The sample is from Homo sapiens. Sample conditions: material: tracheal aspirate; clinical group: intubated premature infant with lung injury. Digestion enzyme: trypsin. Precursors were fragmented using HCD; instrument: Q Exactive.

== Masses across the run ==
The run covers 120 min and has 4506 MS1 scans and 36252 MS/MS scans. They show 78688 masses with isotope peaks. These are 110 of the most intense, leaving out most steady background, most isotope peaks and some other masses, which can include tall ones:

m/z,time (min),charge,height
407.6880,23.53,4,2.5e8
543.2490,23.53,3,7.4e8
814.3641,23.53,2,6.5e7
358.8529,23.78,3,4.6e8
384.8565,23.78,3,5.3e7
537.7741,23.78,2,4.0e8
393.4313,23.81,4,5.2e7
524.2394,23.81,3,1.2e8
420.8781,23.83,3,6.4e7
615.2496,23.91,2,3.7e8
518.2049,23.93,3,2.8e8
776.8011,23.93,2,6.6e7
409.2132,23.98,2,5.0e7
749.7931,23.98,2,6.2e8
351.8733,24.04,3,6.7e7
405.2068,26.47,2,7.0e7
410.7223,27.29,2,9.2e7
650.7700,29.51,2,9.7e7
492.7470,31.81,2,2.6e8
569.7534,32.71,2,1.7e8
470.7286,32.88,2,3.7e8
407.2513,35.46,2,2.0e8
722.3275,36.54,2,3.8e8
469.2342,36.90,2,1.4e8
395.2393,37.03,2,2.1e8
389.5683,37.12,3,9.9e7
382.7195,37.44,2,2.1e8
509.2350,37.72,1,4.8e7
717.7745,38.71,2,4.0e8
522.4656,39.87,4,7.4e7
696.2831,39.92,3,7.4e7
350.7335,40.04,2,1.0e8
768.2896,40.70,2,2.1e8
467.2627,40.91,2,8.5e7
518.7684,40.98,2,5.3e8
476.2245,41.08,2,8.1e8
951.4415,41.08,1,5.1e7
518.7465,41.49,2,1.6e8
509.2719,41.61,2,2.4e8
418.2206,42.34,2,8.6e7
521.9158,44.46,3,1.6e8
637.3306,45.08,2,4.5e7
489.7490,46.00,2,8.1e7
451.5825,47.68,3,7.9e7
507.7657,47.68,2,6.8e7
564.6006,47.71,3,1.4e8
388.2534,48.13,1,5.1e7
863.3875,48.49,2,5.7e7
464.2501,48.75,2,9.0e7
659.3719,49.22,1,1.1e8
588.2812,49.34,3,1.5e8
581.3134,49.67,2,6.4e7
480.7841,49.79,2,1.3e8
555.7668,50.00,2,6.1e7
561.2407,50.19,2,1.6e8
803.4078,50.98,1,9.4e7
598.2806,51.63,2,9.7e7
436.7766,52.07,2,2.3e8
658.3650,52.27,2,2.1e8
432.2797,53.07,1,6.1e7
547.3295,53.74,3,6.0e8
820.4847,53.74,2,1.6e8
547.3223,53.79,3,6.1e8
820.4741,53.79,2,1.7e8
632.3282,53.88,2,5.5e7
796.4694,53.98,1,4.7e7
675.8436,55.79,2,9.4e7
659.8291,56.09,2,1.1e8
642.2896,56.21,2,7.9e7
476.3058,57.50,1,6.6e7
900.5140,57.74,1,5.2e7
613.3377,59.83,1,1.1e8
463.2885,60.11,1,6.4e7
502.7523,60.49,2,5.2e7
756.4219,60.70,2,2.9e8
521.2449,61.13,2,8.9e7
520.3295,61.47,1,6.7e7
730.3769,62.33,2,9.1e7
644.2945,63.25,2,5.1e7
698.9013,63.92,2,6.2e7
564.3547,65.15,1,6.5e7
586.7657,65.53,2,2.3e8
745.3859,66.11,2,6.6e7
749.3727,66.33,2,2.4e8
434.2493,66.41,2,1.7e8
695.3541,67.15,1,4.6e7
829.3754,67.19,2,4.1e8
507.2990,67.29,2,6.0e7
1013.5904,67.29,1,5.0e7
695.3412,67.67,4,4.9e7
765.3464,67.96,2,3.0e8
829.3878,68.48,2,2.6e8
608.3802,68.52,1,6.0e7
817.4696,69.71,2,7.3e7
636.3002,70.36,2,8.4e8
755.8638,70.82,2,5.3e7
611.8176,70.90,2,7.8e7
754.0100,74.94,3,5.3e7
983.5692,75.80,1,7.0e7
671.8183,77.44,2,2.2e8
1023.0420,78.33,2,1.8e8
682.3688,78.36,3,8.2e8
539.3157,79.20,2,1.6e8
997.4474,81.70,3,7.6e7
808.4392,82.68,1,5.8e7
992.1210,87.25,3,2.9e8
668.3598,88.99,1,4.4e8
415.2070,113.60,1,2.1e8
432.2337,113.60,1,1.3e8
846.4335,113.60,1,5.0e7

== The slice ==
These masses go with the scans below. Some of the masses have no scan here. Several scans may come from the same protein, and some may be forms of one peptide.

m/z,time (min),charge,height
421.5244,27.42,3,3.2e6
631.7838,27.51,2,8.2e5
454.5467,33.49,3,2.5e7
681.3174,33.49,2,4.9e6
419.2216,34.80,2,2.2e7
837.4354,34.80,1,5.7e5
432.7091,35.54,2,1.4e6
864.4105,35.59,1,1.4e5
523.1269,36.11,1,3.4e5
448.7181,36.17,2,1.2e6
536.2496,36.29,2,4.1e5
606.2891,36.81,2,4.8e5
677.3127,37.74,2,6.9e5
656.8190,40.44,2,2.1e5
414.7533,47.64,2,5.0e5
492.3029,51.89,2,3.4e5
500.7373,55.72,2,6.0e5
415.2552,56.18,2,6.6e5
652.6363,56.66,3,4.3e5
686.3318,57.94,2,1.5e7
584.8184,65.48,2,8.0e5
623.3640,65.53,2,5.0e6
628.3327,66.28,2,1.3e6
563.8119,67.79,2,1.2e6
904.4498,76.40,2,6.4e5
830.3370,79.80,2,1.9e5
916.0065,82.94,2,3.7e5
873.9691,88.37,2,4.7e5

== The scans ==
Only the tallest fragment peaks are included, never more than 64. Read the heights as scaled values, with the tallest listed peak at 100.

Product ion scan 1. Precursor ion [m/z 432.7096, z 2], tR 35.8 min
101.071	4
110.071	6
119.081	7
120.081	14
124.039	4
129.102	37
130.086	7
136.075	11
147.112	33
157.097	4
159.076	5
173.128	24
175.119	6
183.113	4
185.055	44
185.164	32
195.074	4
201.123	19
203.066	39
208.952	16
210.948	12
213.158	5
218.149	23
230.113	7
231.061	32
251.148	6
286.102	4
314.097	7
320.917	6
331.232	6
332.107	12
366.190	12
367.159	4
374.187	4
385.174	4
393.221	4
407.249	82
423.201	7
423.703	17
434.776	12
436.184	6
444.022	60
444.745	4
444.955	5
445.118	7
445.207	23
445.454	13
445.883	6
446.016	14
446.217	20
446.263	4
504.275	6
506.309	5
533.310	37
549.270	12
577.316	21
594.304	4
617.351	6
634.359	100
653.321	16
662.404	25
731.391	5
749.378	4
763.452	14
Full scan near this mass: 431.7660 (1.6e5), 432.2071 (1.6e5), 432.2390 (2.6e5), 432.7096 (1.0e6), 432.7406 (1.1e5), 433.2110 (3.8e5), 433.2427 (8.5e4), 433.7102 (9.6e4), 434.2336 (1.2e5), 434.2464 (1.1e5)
Ion assignments: 129.102 -> y1-H2O, 130.086 -> y1-NH3, 147.112 -> y1, 201.123 -> y2-NH3, 203.066 -> a2, 218.149 -> y2, 231.061 -> b2, 314.097 -> b3-H2O, 331.232 -> y3, 332.107 -> b3, 366.190 -> y7-H2O 2+, 423.703 -> p-H2O 2+, 533.310 -> y5, 634.359 -> y6, 749.378 -> y7
Peptide matches:
1. DDTVCLAK (prob. 0.99)

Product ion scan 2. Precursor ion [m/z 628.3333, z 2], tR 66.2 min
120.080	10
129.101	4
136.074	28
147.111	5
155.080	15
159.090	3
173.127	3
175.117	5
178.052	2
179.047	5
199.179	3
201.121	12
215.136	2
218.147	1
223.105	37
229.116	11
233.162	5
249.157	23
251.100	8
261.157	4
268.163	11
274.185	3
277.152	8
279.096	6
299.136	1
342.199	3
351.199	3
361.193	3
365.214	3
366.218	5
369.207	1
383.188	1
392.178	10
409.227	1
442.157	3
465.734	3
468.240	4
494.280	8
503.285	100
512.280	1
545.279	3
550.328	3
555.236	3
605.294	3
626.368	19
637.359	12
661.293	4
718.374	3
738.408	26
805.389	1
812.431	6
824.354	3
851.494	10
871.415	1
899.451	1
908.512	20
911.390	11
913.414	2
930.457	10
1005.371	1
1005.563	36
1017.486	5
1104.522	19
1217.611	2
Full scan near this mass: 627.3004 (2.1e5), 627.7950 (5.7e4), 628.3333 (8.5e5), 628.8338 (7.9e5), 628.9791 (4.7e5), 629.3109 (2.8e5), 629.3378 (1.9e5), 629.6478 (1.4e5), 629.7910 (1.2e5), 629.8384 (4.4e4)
Ion assignments: 136.074 -> imm(Y), 155.080 -> internal PG, 175.117 -> y1, 215.136 -> internal LT, 223.105 -> a2, 249.157 -> internal YL-CO, 251.100 -> b2, 268.163 -> internal PGL, 274.185 -> y2, 277.152 -> internal YL, 361.193 -> y6-NH3 2+, 369.207 -> internal PGLT, 494.280 -> y9-H2O 2+, 503.285 -> y9 2+, 550.328 -> y4, 637.359 -> y5, 738.408 -> y6, 851.494 -> y7, 908.512 -> y8, 1005.563 -> y9
Peptide matches:
1. SYPGLTSYLVR (prob. 0.99)

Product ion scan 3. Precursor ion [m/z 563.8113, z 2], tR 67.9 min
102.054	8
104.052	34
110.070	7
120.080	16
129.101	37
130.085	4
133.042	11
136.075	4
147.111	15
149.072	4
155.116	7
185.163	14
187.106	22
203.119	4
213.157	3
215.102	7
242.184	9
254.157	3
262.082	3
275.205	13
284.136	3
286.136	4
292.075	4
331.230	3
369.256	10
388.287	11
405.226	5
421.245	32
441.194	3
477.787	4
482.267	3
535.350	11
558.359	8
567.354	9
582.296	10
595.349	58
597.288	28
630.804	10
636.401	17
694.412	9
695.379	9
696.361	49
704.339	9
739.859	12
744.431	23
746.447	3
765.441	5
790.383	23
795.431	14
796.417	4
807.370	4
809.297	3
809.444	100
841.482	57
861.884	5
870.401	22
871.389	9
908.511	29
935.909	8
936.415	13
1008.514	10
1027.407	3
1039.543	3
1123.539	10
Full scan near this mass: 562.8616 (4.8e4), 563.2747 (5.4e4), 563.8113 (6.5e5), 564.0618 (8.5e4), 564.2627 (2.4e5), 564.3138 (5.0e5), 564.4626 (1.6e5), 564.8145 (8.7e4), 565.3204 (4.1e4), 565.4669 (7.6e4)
Ion assignments: 129.101 -> y1-H2O, 130.085 -> y1-NH3, 147.111 -> y1, 242.184 -> y2-H2O, 286.136 -> b3, 331.230 -> y3, 421.245 -> y7 2+, 477.787 -> y8 2+, 558.359 -> y5, 744.431 -> y6, 841.482 -> y7
Peptide matches:
1. GDLPWQVAIK (prob. 0.99)

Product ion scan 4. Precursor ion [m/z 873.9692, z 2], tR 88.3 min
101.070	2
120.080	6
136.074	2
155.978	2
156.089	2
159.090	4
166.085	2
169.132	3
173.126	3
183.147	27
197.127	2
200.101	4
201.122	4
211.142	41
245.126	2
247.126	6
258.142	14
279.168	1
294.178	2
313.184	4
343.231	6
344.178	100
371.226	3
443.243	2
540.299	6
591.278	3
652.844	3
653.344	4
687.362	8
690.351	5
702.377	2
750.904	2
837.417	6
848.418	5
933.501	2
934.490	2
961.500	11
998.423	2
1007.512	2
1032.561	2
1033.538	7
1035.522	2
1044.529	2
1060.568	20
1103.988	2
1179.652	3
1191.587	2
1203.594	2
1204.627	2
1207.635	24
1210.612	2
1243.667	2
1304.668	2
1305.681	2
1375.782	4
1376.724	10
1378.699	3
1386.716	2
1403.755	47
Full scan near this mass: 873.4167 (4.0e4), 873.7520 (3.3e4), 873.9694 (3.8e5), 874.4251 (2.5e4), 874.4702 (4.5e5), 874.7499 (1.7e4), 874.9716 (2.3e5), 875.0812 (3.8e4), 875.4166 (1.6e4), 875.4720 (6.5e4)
Ion assignments: 120.080 -> imm(F), 169.132 -> internal PV-CO, 173.126 -> a2, 183.147 -> internal LP-CO, 197.127 -> internal PV, 201.122 -> b2, 211.142 -> internal LP, 245.126 -> internal FP, 247.126 -> y2, 258.142 -> b3, 294.178 -> internal PVP, 343.231 -> a4, 344.178 -> y3, 371.226 -> b4, 443.243 -> y4, 540.299 -> y5, 591.278 -> internal PENHI, 652.844 -> b12 2+, 653.344 -> b12 2+ iso1, 687.362 -> y6, 690.351 -> internal PENHIV, 702.377 -> b13 2+, 750.904 -> b14 2+, 848.418 -> b8, 933.501 -> a9, 961.500 -> b9, 1060.568 -> b10, 1207.635 -> b11, 1304.668 -> b12, 1305.681 -> b12 iso1, 1376.724 -> y12, 1386.716 -> b13-NH3, 1403.755 -> b13
Peptide matches:
1. SLGLPENHIVFPVPID (prob. 0.99)

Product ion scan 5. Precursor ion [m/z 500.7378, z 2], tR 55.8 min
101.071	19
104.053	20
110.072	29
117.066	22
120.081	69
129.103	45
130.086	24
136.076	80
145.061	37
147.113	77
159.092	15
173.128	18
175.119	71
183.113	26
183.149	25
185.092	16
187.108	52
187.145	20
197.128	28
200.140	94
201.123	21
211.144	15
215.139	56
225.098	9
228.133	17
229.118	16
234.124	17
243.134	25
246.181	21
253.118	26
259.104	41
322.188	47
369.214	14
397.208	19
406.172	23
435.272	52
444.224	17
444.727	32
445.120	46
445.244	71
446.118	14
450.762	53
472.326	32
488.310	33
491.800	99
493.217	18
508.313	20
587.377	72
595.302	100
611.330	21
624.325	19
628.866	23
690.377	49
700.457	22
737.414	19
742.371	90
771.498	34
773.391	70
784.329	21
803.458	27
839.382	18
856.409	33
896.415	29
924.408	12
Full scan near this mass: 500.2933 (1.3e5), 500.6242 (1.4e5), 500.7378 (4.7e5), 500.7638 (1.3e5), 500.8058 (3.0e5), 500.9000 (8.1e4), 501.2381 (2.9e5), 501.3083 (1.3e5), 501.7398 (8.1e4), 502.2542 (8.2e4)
Ion assignments: 117.066 -> a2, 120.081 -> imm(F), 145.061 -> b2, 175.119 -> y1, 259.104 -> b3, 322.188 -> y2, 406.172 -> b4, 435.272 -> y3, 595.302 -> y4, 742.371 -> y5, 839.382 -> y6-NH3, 856.409 -> y6, 896.415 -> y7-NH3
Peptide matches:
1. SGNFC(+57.02)LFR (prob. 0.99)

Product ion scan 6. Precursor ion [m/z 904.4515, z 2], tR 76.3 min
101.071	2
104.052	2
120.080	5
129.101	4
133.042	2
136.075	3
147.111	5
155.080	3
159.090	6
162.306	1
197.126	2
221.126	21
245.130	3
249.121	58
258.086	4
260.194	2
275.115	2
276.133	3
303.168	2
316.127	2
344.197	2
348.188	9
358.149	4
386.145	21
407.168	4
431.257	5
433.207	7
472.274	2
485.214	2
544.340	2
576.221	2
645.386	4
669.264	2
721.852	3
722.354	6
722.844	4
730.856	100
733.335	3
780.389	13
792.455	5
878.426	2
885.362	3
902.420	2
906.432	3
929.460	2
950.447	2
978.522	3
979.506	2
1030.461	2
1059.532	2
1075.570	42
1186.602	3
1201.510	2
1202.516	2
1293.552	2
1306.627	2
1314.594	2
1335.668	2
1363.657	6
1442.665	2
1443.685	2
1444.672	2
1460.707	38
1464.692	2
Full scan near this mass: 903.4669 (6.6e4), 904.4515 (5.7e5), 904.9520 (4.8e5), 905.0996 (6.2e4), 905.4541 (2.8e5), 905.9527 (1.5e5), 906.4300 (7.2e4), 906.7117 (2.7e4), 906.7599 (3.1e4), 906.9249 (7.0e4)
Ion assignments: 101.071 -> imm(Q), 120.080 -> imm(F), 129.101 -> y1-H2O, 147.111 -> y1, 155.080 -> internal PG, 197.126 -> internal VP, 221.126 -> a2, 249.121 -> b2, 258.086 -> internal PGC, 260.194 -> y2, 348.188 -> b3, 386.145 -> internal PGCQ, 431.257 -> y4, 544.340 -> y5, 645.386 -> y6, 721.852 -> y14-H2O 2+, 730.856 -> y14 2+, 780.389 -> y15 2+, 792.455 -> y7, 978.522 -> y9, 1075.570 -> y10, 1186.602 -> y11-NH3, 1306.627 -> y12, 1363.657 -> y13, 1443.685 -> y14-NH3, 1460.707 -> y14
Peptide matches:
1. TFVPGCQPGEFTLGNIK (prob. 0.99)

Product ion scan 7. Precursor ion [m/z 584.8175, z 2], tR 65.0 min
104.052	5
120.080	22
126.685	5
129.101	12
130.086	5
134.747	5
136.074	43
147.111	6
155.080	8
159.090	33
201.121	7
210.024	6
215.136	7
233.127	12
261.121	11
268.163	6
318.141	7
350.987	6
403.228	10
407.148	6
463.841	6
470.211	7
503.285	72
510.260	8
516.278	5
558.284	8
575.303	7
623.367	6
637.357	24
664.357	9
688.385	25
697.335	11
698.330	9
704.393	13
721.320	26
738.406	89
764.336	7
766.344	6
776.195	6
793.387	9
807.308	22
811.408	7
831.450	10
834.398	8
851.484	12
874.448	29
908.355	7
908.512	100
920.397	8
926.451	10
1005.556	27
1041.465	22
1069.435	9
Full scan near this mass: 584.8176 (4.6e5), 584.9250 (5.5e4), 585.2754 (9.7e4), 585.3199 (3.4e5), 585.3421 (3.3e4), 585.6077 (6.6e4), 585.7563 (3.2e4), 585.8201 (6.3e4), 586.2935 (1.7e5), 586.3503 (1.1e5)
Compared with scan 2, the neutral mass is about 87.03 Da lighter. Recurring here: that scan's y5, y6, y7, y8, y9 and y9 2+.
Ion assignments: 136.074 -> imm(Y), 155.080 -> internal PG, 215.136 -> internal LT, 233.127 -> a2, 261.121 -> b2, 268.163 -> internal PGL, 318.141 -> b3, 503.285 -> y9 2+, 637.357 -> y5, 738.406 -> y6, 851.484 -> y7, 908.512 -> y8, 1005.556 -> y9
Peptide matches:
1. YPGLTSYLVR (prob. 0.99)

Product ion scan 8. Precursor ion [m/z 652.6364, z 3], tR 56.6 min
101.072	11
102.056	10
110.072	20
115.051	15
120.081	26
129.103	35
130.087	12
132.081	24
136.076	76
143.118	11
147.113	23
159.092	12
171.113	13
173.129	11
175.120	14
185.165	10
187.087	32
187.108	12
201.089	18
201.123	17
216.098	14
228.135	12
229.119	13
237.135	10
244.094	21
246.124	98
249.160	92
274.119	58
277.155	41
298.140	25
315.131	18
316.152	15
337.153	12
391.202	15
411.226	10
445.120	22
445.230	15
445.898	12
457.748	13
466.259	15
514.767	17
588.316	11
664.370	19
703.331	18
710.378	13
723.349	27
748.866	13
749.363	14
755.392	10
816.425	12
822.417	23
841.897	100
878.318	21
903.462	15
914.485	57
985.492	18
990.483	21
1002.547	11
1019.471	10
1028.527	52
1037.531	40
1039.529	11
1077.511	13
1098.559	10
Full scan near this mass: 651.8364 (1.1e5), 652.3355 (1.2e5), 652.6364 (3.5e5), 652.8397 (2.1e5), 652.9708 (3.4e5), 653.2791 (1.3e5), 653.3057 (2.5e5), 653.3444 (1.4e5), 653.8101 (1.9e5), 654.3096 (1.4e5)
Ion assignments: 102.056 -> imm(E), 120.081 -> imm(F), 129.103 -> y1-H2O, 130.087 -> y1-NH3, 136.076 -> imm(Y), 147.113 -> y1, 159.092 -> imm(W), 246.124 -> a2, 274.119 -> b2, 411.226 -> y3, 664.370 -> y6, 748.866 -> y13 2+, 749.363 -> y13 2+ iso1, 841.897 -> y15 2+, 1037.531 -> y9
Peptide matches:
1. SWGENC(+57.02)GKPEFPGVYTK (prob. 0.90)

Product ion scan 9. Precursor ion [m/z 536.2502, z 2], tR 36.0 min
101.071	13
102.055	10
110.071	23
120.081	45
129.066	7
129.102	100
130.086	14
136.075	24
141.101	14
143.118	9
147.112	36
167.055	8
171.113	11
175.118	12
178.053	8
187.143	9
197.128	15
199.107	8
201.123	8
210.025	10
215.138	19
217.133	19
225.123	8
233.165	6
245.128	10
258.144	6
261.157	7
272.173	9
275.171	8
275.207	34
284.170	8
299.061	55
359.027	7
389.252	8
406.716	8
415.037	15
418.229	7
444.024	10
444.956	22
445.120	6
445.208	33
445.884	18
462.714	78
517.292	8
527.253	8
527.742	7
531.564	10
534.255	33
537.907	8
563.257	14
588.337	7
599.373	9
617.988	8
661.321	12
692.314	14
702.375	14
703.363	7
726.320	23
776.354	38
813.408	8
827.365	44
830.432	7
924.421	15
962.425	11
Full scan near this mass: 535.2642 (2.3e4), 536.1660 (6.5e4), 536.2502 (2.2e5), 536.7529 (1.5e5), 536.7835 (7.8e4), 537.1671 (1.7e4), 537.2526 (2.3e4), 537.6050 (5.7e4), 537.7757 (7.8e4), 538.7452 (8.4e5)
Ion assignments: 101.071 -> imm(Q), 120.081 -> imm(F), 129.102 -> y1-H2O, 130.086 -> y1-NH3, 136.075 -> imm(Y), 147.112 -> y1, 217.133 -> a2, 245.128 -> b2, 258.144 -> y2-NH3, 275.171 -> y2, 462.714 -> y7 2+, 563.257 -> y4, 726.320 -> y5, 827.365 -> y6, 924.421 -> y7
Peptide matches:
1. FPTYC(+57.02)QQK (prob. 0.99)

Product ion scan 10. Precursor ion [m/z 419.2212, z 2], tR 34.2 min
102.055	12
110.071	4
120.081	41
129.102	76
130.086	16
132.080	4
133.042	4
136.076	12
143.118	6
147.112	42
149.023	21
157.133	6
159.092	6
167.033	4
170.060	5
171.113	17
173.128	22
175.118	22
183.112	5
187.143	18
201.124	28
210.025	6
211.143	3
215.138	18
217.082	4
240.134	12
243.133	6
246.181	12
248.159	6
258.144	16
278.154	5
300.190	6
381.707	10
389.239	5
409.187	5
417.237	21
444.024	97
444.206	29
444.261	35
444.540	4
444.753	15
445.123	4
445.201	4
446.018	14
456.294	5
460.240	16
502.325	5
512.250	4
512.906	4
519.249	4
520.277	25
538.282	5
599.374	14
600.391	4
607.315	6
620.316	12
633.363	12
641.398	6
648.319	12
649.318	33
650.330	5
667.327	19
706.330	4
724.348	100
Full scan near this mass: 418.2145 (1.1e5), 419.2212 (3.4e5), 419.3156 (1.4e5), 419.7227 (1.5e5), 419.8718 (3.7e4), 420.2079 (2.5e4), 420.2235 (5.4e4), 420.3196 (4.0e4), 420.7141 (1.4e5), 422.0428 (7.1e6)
Ion assignments: 102.055 -> imm(E), 129.102 -> y1-H2O, 130.086 -> y1-NH3, 136.076 -> imm(Y), 143.118 -> a2, 147.112 -> y1, 171.113 -> b2, 246.181 -> y2, 520.277 -> y4-H2O, 538.282 -> y4, 649.318 -> y5-H2O, 667.327 -> y5, 706.330 -> y6-H2O, 724.348 -> y6
Peptide matches:
1. LGEEYVK (prob. 0.99)

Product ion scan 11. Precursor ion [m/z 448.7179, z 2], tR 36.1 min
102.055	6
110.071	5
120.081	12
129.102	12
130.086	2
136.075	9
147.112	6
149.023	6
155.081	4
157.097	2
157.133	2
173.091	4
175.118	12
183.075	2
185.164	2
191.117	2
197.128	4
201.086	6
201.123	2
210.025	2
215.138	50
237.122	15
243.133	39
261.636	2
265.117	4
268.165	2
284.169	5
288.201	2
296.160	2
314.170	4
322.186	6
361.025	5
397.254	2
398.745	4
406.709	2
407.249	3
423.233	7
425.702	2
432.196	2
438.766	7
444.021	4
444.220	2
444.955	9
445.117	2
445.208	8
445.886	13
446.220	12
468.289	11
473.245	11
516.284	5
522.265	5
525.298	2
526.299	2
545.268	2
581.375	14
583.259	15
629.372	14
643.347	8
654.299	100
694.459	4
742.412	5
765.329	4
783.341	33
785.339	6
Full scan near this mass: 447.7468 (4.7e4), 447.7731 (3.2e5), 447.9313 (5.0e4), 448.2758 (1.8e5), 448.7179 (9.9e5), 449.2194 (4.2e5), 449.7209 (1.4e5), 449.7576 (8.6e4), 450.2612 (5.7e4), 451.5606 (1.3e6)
Ion assignments: 102.055 -> imm(E), 120.081 -> imm(F), 173.091 -> internal EA-CO, 175.118 -> y1, 183.075 -> internal EA-H2O, 201.086 -> internal EA, 215.138 -> a2, 243.133 -> b2, 296.160 -> b3-H2O, 314.170 -> b3, 322.186 -> y2, 423.233 -> y3, 583.259 -> y4, 654.299 -> y5, 765.329 -> y6-H2O, 783.341 -> y6
Peptide matches:
1. LEAC(+57.02)TFR (prob. 0.99)

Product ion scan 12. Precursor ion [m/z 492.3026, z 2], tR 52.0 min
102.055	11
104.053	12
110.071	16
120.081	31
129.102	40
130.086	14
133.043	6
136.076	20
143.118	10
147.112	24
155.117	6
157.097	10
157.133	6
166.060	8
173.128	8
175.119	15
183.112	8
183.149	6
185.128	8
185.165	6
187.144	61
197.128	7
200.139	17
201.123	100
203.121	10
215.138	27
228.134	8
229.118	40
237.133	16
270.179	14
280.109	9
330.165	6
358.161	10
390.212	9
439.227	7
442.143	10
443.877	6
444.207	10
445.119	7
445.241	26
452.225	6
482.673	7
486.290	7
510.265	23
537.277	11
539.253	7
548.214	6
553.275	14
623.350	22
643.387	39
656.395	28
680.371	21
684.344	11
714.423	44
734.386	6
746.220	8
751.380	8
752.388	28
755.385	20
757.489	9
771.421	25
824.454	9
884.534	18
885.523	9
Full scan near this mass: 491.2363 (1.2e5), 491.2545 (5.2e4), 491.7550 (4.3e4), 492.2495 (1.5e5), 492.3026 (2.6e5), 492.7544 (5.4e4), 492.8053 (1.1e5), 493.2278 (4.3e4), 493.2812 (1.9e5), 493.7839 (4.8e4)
Ion assignments: 129.102 -> a2, 157.097 -> b2, 175.119 -> y1, 270.179 -> b3, 643.387 -> y6, 714.423 -> y7, 884.534 -> y9
Peptide matches:
1. VGLAGNAILR (prob. 0.99)

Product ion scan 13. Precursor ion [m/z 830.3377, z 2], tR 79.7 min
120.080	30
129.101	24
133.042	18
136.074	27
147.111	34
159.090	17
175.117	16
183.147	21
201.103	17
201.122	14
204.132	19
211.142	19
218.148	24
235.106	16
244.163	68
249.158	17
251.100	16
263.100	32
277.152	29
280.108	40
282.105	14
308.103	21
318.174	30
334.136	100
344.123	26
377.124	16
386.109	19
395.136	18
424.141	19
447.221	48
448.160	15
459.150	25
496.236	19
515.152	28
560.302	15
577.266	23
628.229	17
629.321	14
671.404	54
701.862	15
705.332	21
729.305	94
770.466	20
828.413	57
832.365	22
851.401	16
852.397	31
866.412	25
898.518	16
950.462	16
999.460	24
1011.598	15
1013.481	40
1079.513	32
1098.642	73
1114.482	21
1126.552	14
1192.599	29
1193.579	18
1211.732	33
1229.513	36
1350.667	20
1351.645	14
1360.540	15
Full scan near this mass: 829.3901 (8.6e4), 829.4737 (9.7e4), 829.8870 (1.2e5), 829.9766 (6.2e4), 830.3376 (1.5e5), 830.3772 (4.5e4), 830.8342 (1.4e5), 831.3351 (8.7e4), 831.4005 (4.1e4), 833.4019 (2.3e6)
Ion assignments: 120.080 -> imm(F), 129.101 -> y1-H2O, 133.042 -> imm(C(cam)), 147.111 -> y1, 204.132 -> y2, 282.105 -> b3-H2O, 318.174 -> y3, 344.123 -> internal PMD, 459.150 -> internal PMDD, 577.266 -> y5, 705.332 -> y6, 729.305 -> y12 2+, 852.397 -> y7, 999.460 -> y8, 1114.482 -> y9, 1229.513 -> y10, 1360.540 -> y11
Peptide matches:
1. DSPMDDFFQC(+57.02)VNGK (prob. 0.99)

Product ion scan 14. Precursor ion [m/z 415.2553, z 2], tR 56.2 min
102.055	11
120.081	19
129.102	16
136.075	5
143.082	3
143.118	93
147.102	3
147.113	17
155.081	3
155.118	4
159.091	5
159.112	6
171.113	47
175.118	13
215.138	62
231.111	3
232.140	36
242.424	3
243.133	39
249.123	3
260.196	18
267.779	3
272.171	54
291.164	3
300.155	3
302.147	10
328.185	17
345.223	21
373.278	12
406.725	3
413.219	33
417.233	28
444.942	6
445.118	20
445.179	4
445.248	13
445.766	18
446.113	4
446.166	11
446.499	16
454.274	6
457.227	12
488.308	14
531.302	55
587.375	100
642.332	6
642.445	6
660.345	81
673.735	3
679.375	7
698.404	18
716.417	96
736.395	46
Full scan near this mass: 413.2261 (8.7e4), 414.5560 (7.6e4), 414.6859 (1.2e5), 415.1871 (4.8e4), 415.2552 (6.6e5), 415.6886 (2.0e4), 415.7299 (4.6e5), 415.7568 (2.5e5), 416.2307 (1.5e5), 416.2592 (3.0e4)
Ion assignments: 102.055 -> imm(E), 129.102 -> y1-H2O, 147.113 -> y1, 215.138 -> a2, 243.133 -> b2, 260.196 -> y2, 328.185 -> internal VDL, 373.278 -> y3, 457.227 -> b4, 488.308 -> y4, 587.375 -> y5, 698.404 -> y6-H2O, 716.417 -> y6
Peptide matches:
1. IEVDLLK (prob. 0.99)

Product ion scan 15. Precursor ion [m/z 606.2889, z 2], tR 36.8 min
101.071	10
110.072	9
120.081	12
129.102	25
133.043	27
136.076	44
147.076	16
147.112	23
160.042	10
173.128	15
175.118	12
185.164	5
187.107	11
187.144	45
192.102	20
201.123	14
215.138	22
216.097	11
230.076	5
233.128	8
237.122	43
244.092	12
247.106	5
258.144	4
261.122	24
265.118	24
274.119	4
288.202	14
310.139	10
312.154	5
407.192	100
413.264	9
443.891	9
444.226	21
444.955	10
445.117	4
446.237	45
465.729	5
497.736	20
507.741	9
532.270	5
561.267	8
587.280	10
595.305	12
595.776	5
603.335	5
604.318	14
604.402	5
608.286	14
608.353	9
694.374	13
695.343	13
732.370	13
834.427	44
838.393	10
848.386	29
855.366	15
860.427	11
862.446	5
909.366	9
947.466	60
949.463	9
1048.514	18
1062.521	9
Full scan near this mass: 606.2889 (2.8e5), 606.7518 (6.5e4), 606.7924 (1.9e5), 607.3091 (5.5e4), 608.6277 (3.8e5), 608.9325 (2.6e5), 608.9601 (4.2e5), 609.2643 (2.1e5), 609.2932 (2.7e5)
Ion assignments: 101.071 -> imm(Q), 129.102 -> y1-H2O, 136.076 -> imm(Y), 147.112 -> y1, 237.122 -> a2, 247.106 -> b2-H2O, 258.144 -> y2-H2O, 265.118 -> b2, 465.729 -> y8-NH3 2+, 603.335 -> y5, 732.370 -> y6, 860.427 -> y7, 947.466 -> y8, 1048.514 -> y9
Peptide matches:
1. YTSQEDLVEK (prob. 0.99)

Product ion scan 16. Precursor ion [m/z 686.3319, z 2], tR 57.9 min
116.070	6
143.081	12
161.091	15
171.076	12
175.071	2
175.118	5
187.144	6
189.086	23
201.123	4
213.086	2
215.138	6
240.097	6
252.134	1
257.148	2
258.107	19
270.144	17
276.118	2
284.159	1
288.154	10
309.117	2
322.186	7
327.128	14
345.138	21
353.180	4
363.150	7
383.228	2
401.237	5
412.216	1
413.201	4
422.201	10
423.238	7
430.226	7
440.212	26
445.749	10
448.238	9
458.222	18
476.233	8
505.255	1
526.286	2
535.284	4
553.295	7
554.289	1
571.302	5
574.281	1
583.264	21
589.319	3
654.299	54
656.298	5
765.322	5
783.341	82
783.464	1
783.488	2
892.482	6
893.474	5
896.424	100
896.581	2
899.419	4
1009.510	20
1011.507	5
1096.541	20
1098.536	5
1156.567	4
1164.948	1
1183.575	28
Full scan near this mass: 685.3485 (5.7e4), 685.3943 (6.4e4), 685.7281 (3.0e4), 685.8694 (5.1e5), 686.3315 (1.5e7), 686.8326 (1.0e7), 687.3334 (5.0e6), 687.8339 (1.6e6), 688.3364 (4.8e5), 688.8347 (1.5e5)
Compared with scan 11, this peptide measures about 475.23 Da heavier. Recurring here: scan 11's y1, y2, y4, y5 and y6.
Ion assignments: 161.091 -> a2, 171.076 -> b2-H2O, 175.071 -> internal SS, 175.118 -> y1, 189.086 -> b2, 201.123 -> internal SL, 258.107 -> b3-H2O, 270.144 -> internal SSL-H2O, 276.118 -> b3, 288.154 -> internal SSL, 322.186 -> y2, 345.138 -> b4-H2O, 363.150 -> b4, 401.237 -> internal SSLL, 448.238 -> a5, 458.222 -> b5-H2O, 476.233 -> b5, 505.255 -> y8 2+, 571.302 -> b6-H2O, 583.264 -> y4, 589.319 -> b6, 654.299 -> y5, 783.341 -> y6, 896.424 -> y7, 1009.510 -> y8, 1096.541 -> y9, 1183.575 -> y10
Peptide matches:
1. STSSLLEAC(+57.02)TFR (prob. 0.99)

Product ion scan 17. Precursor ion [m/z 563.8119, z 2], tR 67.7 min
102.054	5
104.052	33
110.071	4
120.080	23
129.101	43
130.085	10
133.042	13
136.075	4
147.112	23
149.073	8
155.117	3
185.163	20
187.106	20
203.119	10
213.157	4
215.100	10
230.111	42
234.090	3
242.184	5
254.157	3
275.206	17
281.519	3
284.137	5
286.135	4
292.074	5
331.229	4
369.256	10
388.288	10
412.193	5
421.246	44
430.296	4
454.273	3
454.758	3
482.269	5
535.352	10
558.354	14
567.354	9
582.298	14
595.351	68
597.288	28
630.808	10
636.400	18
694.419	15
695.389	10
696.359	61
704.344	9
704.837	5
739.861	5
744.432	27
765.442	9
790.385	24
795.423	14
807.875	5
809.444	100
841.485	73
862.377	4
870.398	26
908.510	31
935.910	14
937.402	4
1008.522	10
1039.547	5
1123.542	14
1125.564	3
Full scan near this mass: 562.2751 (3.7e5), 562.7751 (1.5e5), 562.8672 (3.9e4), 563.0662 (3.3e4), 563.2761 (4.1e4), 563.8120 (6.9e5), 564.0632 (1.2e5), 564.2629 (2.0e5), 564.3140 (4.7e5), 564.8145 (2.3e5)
Same precursor as scan 3 and at about the same time. The peaks in common include that scan's b3, y1, y3, y5, y6, y7 and y7 2+.
Ion assignments: 129.101 -> y1-H2O, 130.085 -> y1-NH3, 147.112 -> y1, 242.184 -> y2-H2O, 286.135 -> b3, 331.229 -> y3, 421.246 -> y7 2+, 430.296 -> y4, 558.354 -> y5, 744.432 -> y6, 841.485 -> y7
Peptide matches:
1. GDLPWQVAIK (prob. 0.99)

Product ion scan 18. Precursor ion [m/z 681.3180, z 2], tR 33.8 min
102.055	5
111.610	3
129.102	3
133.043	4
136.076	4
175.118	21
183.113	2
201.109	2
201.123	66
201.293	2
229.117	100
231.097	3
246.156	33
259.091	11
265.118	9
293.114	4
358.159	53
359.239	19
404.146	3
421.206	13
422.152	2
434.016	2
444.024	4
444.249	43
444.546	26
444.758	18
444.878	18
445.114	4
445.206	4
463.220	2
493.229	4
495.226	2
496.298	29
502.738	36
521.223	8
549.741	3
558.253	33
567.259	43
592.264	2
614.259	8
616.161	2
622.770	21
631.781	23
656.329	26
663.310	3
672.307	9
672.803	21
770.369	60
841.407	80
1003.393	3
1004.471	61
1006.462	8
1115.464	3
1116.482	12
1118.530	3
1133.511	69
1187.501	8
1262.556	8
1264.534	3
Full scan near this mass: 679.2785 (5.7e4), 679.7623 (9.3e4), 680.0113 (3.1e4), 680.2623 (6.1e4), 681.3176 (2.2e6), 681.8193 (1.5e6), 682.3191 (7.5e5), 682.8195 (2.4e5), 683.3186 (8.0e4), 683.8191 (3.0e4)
Ion assignments: 102.055 -> imm(E), 133.043 -> imm(C(cam)), 136.076 -> imm(Y), 175.118 -> y1, 201.123 -> a2, 229.117 -> b2, 231.097 -> internal EE-CO, 246.156 -> y2, 259.091 -> internal EE, 265.118 -> internal EY-CO, 293.114 -> internal EY, 358.159 -> b3, 359.239 -> y3, 404.146 -> internal EEY-H2O, 421.206 -> y7 2+, 422.152 -> internal EEY, 493.229 -> a4, 496.298 -> y4, 502.738 -> y8 2+, 521.223 -> b4, 549.741 -> b9-H2O 2+, 558.253 -> y9-H2O 2+, 567.259 -> y9 2+, 592.264 -> b5, 622.770 -> y10-H2O 2+, 631.781 -> y10 2+, 656.329 -> y5, 672.307 -> p-H2O 2+, 672.803 -> p-NH3 2+, 770.369 -> y6, 841.407 -> y7, 1003.393 -> b8, 1004.471 -> y8, 1116.482 -> b9, 1133.511 -> y9, 1187.501 -> b10, 1262.556 -> y10
Peptide matches:
1. VEEYANC(+57.02)HLAR (prob. 0.99)

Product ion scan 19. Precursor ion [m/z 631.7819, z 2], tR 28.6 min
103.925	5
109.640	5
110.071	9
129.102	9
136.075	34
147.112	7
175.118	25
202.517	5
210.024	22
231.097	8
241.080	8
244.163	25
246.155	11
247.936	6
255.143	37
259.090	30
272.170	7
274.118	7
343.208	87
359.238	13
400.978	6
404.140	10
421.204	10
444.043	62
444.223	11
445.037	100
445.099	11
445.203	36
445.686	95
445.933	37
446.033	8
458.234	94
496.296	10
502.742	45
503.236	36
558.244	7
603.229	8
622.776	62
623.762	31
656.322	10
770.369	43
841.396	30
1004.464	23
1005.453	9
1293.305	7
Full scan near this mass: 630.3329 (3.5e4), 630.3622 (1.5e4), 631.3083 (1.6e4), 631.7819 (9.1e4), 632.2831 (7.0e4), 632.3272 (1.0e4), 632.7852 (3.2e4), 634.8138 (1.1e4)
Against scan 18, this peptide measures about 99.07 Da lighter. Recurring here: that scan's y3, y4, y5, y6, y7, y7 2+, y8 and y8 2+. Moved by the same mass: scan 18's b3 to 259.090 (b2 here).
Ion assignments: 110.071 -> imm(H), 136.075 -> imm(Y), 175.118 -> y1, 231.097 -> a2, 241.080 -> b2-H2O, 246.155 -> y2, 259.090 -> b2, 359.238 -> y3, 404.140 -> b3-H2O, 421.204 -> y7 2+, 496.296 -> y4, 502.742 -> y8 2+, 622.776 -> p-H2O 2+, 656.322 -> y5, 770.369 -> y6, 841.396 -> y7, 1004.464 -> y8
Peptide matches:
1. EEYANC(+57.02)HLAR (prob. 0.99)

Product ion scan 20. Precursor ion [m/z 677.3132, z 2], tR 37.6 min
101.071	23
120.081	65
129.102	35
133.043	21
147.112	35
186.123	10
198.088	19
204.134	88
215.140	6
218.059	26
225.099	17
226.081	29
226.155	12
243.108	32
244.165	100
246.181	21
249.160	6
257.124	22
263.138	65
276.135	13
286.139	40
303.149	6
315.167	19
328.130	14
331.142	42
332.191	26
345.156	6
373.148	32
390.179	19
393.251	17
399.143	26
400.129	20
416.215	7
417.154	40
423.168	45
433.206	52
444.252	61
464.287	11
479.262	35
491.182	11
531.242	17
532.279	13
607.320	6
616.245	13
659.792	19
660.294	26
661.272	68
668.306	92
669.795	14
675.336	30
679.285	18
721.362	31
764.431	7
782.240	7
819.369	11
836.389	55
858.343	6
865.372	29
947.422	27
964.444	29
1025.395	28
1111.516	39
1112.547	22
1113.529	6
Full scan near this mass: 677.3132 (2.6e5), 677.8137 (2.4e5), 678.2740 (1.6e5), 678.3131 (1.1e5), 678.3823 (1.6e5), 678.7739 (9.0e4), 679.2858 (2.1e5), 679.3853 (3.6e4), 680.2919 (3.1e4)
Ion assignments: 101.071 -> a1, 120.081 -> imm(F), 129.102 -> y1-H2O, 147.112 -> y1, 186.123 -> y2-H2O, 204.134 -> y2, 225.099 -> b2-H2O, 226.081 -> b2-NH3, 243.108 -> b2, 276.135 -> internal FQ, 315.167 -> y3-NH3, 332.191 -> y3, 373.148 -> b3-NH3, 390.179 -> b3, 479.262 -> y4, 607.320 -> y5, 668.306 -> p-H2O 2+, 721.362 -> y6, 819.369 -> y7-NH3, 836.389 -> y7, 858.343 -> b7-NH3, 947.422 -> y8-NH3, 964.444 -> y8, 1111.516 -> y9
Peptide matches:
1. QNFQDNQFQGK (prob. 0.99)

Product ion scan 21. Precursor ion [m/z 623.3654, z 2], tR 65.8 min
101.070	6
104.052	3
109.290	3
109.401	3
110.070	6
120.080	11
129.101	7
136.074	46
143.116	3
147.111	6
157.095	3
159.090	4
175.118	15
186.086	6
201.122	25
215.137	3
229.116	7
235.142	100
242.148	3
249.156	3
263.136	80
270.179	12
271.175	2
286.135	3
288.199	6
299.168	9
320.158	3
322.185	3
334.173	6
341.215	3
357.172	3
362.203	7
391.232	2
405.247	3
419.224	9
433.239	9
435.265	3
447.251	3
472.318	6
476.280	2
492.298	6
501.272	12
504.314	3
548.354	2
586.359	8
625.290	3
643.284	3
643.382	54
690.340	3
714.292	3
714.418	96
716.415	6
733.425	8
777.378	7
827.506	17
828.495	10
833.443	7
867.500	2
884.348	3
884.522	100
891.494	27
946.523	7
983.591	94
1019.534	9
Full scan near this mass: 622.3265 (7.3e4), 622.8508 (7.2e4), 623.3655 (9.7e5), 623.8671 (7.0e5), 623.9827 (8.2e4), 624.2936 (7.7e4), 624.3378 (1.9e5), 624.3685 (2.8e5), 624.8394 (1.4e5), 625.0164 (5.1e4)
Relative to scan 12, this peptide measures about 262.13 Da heavier. Recurring here: scan 12's y1, y6, y7 and y9. Shifted by that mass: that scan's b2 to 419.224 (b4 here).
Ion assignments: 129.101 -> internal VG-CO, 136.074 -> imm(Y), 157.095 -> internal VG, 175.118 -> y1, 186.086 -> internal NA, 235.142 -> a2, 242.148 -> internal GLA, 263.136 -> b2, 270.179 -> internal VGL, 271.175 -> y2-NH3, 288.199 -> y2, 299.168 -> internal NAI, 341.215 -> internal VGLA, 362.203 -> b3, 391.232 -> a4, 419.224 -> b4, 472.318 -> y4, 492.298 -> y10 2+, 586.359 -> y5, 643.382 -> y6, 714.418 -> y7, 827.506 -> y8, 867.500 -> y9-NH3, 884.522 -> y9, 983.591 -> y10
Peptide matches:
1. YVVGLAGNAILR (prob. 0.99)

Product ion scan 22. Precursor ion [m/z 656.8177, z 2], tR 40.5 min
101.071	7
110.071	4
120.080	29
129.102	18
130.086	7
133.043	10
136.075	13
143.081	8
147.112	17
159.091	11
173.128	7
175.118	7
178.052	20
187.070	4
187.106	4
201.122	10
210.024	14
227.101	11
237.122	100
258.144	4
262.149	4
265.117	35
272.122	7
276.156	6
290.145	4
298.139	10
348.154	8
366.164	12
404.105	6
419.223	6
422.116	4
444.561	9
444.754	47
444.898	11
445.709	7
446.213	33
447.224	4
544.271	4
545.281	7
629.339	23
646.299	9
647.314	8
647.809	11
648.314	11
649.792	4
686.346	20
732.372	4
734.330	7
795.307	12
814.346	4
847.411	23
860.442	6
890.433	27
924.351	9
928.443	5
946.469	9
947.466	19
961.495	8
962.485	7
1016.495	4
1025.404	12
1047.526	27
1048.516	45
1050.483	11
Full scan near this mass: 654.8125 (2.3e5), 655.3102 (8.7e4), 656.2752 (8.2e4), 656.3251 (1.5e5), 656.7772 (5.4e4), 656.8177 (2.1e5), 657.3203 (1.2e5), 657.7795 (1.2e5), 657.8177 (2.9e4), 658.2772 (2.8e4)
Relative to scan 15, the neutral mass is about 101.06 Da heavier. The peaks in common include that scan's y1, y6, y7, y8 and y9.
Ion assignments: 101.071 -> imm(Q), 129.102 -> y1-H2O, 130.086 -> y1-NH3, 136.075 -> imm(Y), 147.112 -> y1, 237.122 -> a2, 258.144 -> y2-H2O, 265.117 -> b2, 276.156 -> y2, 348.154 -> b3-H2O, 366.164 -> b3, 647.809 -> p-H2O 2+, 648.314 -> p-H2O 2+ iso1, 732.372 -> y6, 860.442 -> y7, 947.466 -> y8, 1048.516 -> y9
Peptide matches:
1. TYTSQEDLVEK (prob. 0.99)

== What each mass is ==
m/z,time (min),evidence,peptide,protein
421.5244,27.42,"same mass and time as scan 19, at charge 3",EEYANC(+57.02)HLAR,TF
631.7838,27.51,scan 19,EEYANC(+57.02)HLAR,TF
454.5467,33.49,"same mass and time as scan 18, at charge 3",VEEYANC(+57.02)HLAR,TF
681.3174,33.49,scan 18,VEEYANC(+57.02)HLAR,TF
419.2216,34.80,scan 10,LGEEYVK,TF (or a close relative)
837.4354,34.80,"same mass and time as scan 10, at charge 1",LGEEYVK,TF (or a close relative)
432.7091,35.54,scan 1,DDTVCLAK,TF
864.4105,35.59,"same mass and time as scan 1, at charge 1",DDTVCLAK,TF
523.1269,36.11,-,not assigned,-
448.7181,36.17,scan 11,LEAC(+57.02)TFR,TF
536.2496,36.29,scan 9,FPTYC(+57.02)QQK,CFI
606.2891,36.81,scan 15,YTSQEDLVEK,CFI
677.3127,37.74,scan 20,QNFQDNQFQGK,LCN2
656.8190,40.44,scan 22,TYTSQEDLVEK,CFI
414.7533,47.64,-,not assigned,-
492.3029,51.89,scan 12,VGLAGNAILR,LCN2
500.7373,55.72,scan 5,SGNFC(+57.02)LFR,TF
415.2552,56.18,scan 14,IEVDLLK,B2M (or a close relative)
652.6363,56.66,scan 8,SWGENC(+57.02)GKPEFPGVYTK,CFI
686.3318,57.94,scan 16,STSSLLEAC(+57.02)TFR,TF
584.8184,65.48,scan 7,YPGLTSYLVR,LCN2
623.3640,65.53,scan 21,YVVGLAGNAILR,LCN2
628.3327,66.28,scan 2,SYPGLTSYLVR,LCN2
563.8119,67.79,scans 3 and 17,GDLPWQVAIK,CFI
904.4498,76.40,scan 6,TFVPGCQPGEFTLGNIK,LCN2
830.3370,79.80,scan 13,DSPMDDFFQC(+57.02)VNGK,CFI
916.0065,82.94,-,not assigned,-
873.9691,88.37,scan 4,SLGLPENHIVFPVPID,LCN2

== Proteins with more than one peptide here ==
- Scans 1, 5, 10, 11, 16, 18 and 19: 7 peptides of Serotransferrin (TF, P02787). These scans cover residues 590-600, 635-642, 652-659, 670-676 and 685-696 of its 698 residues. 1 of the peptides could also come from a close relative.
- Scans 2, 4, 6, 7, 12, 20 and 21: 7 peptides of Neutrophil gelatinase-associated lipocalin (LCN2, P80188). These scans cover residues 40-50, 52-63, 102-129 and 178-193 of its 198 residues.
- Scans 3, 8, 9, 13, 15, 17 and 22: 6 peptides of Complement factor I (CFI, P05156). These scans cover residues 21-31, 82-89, 220-233, 349-358 and 545-561 of its 583 residues.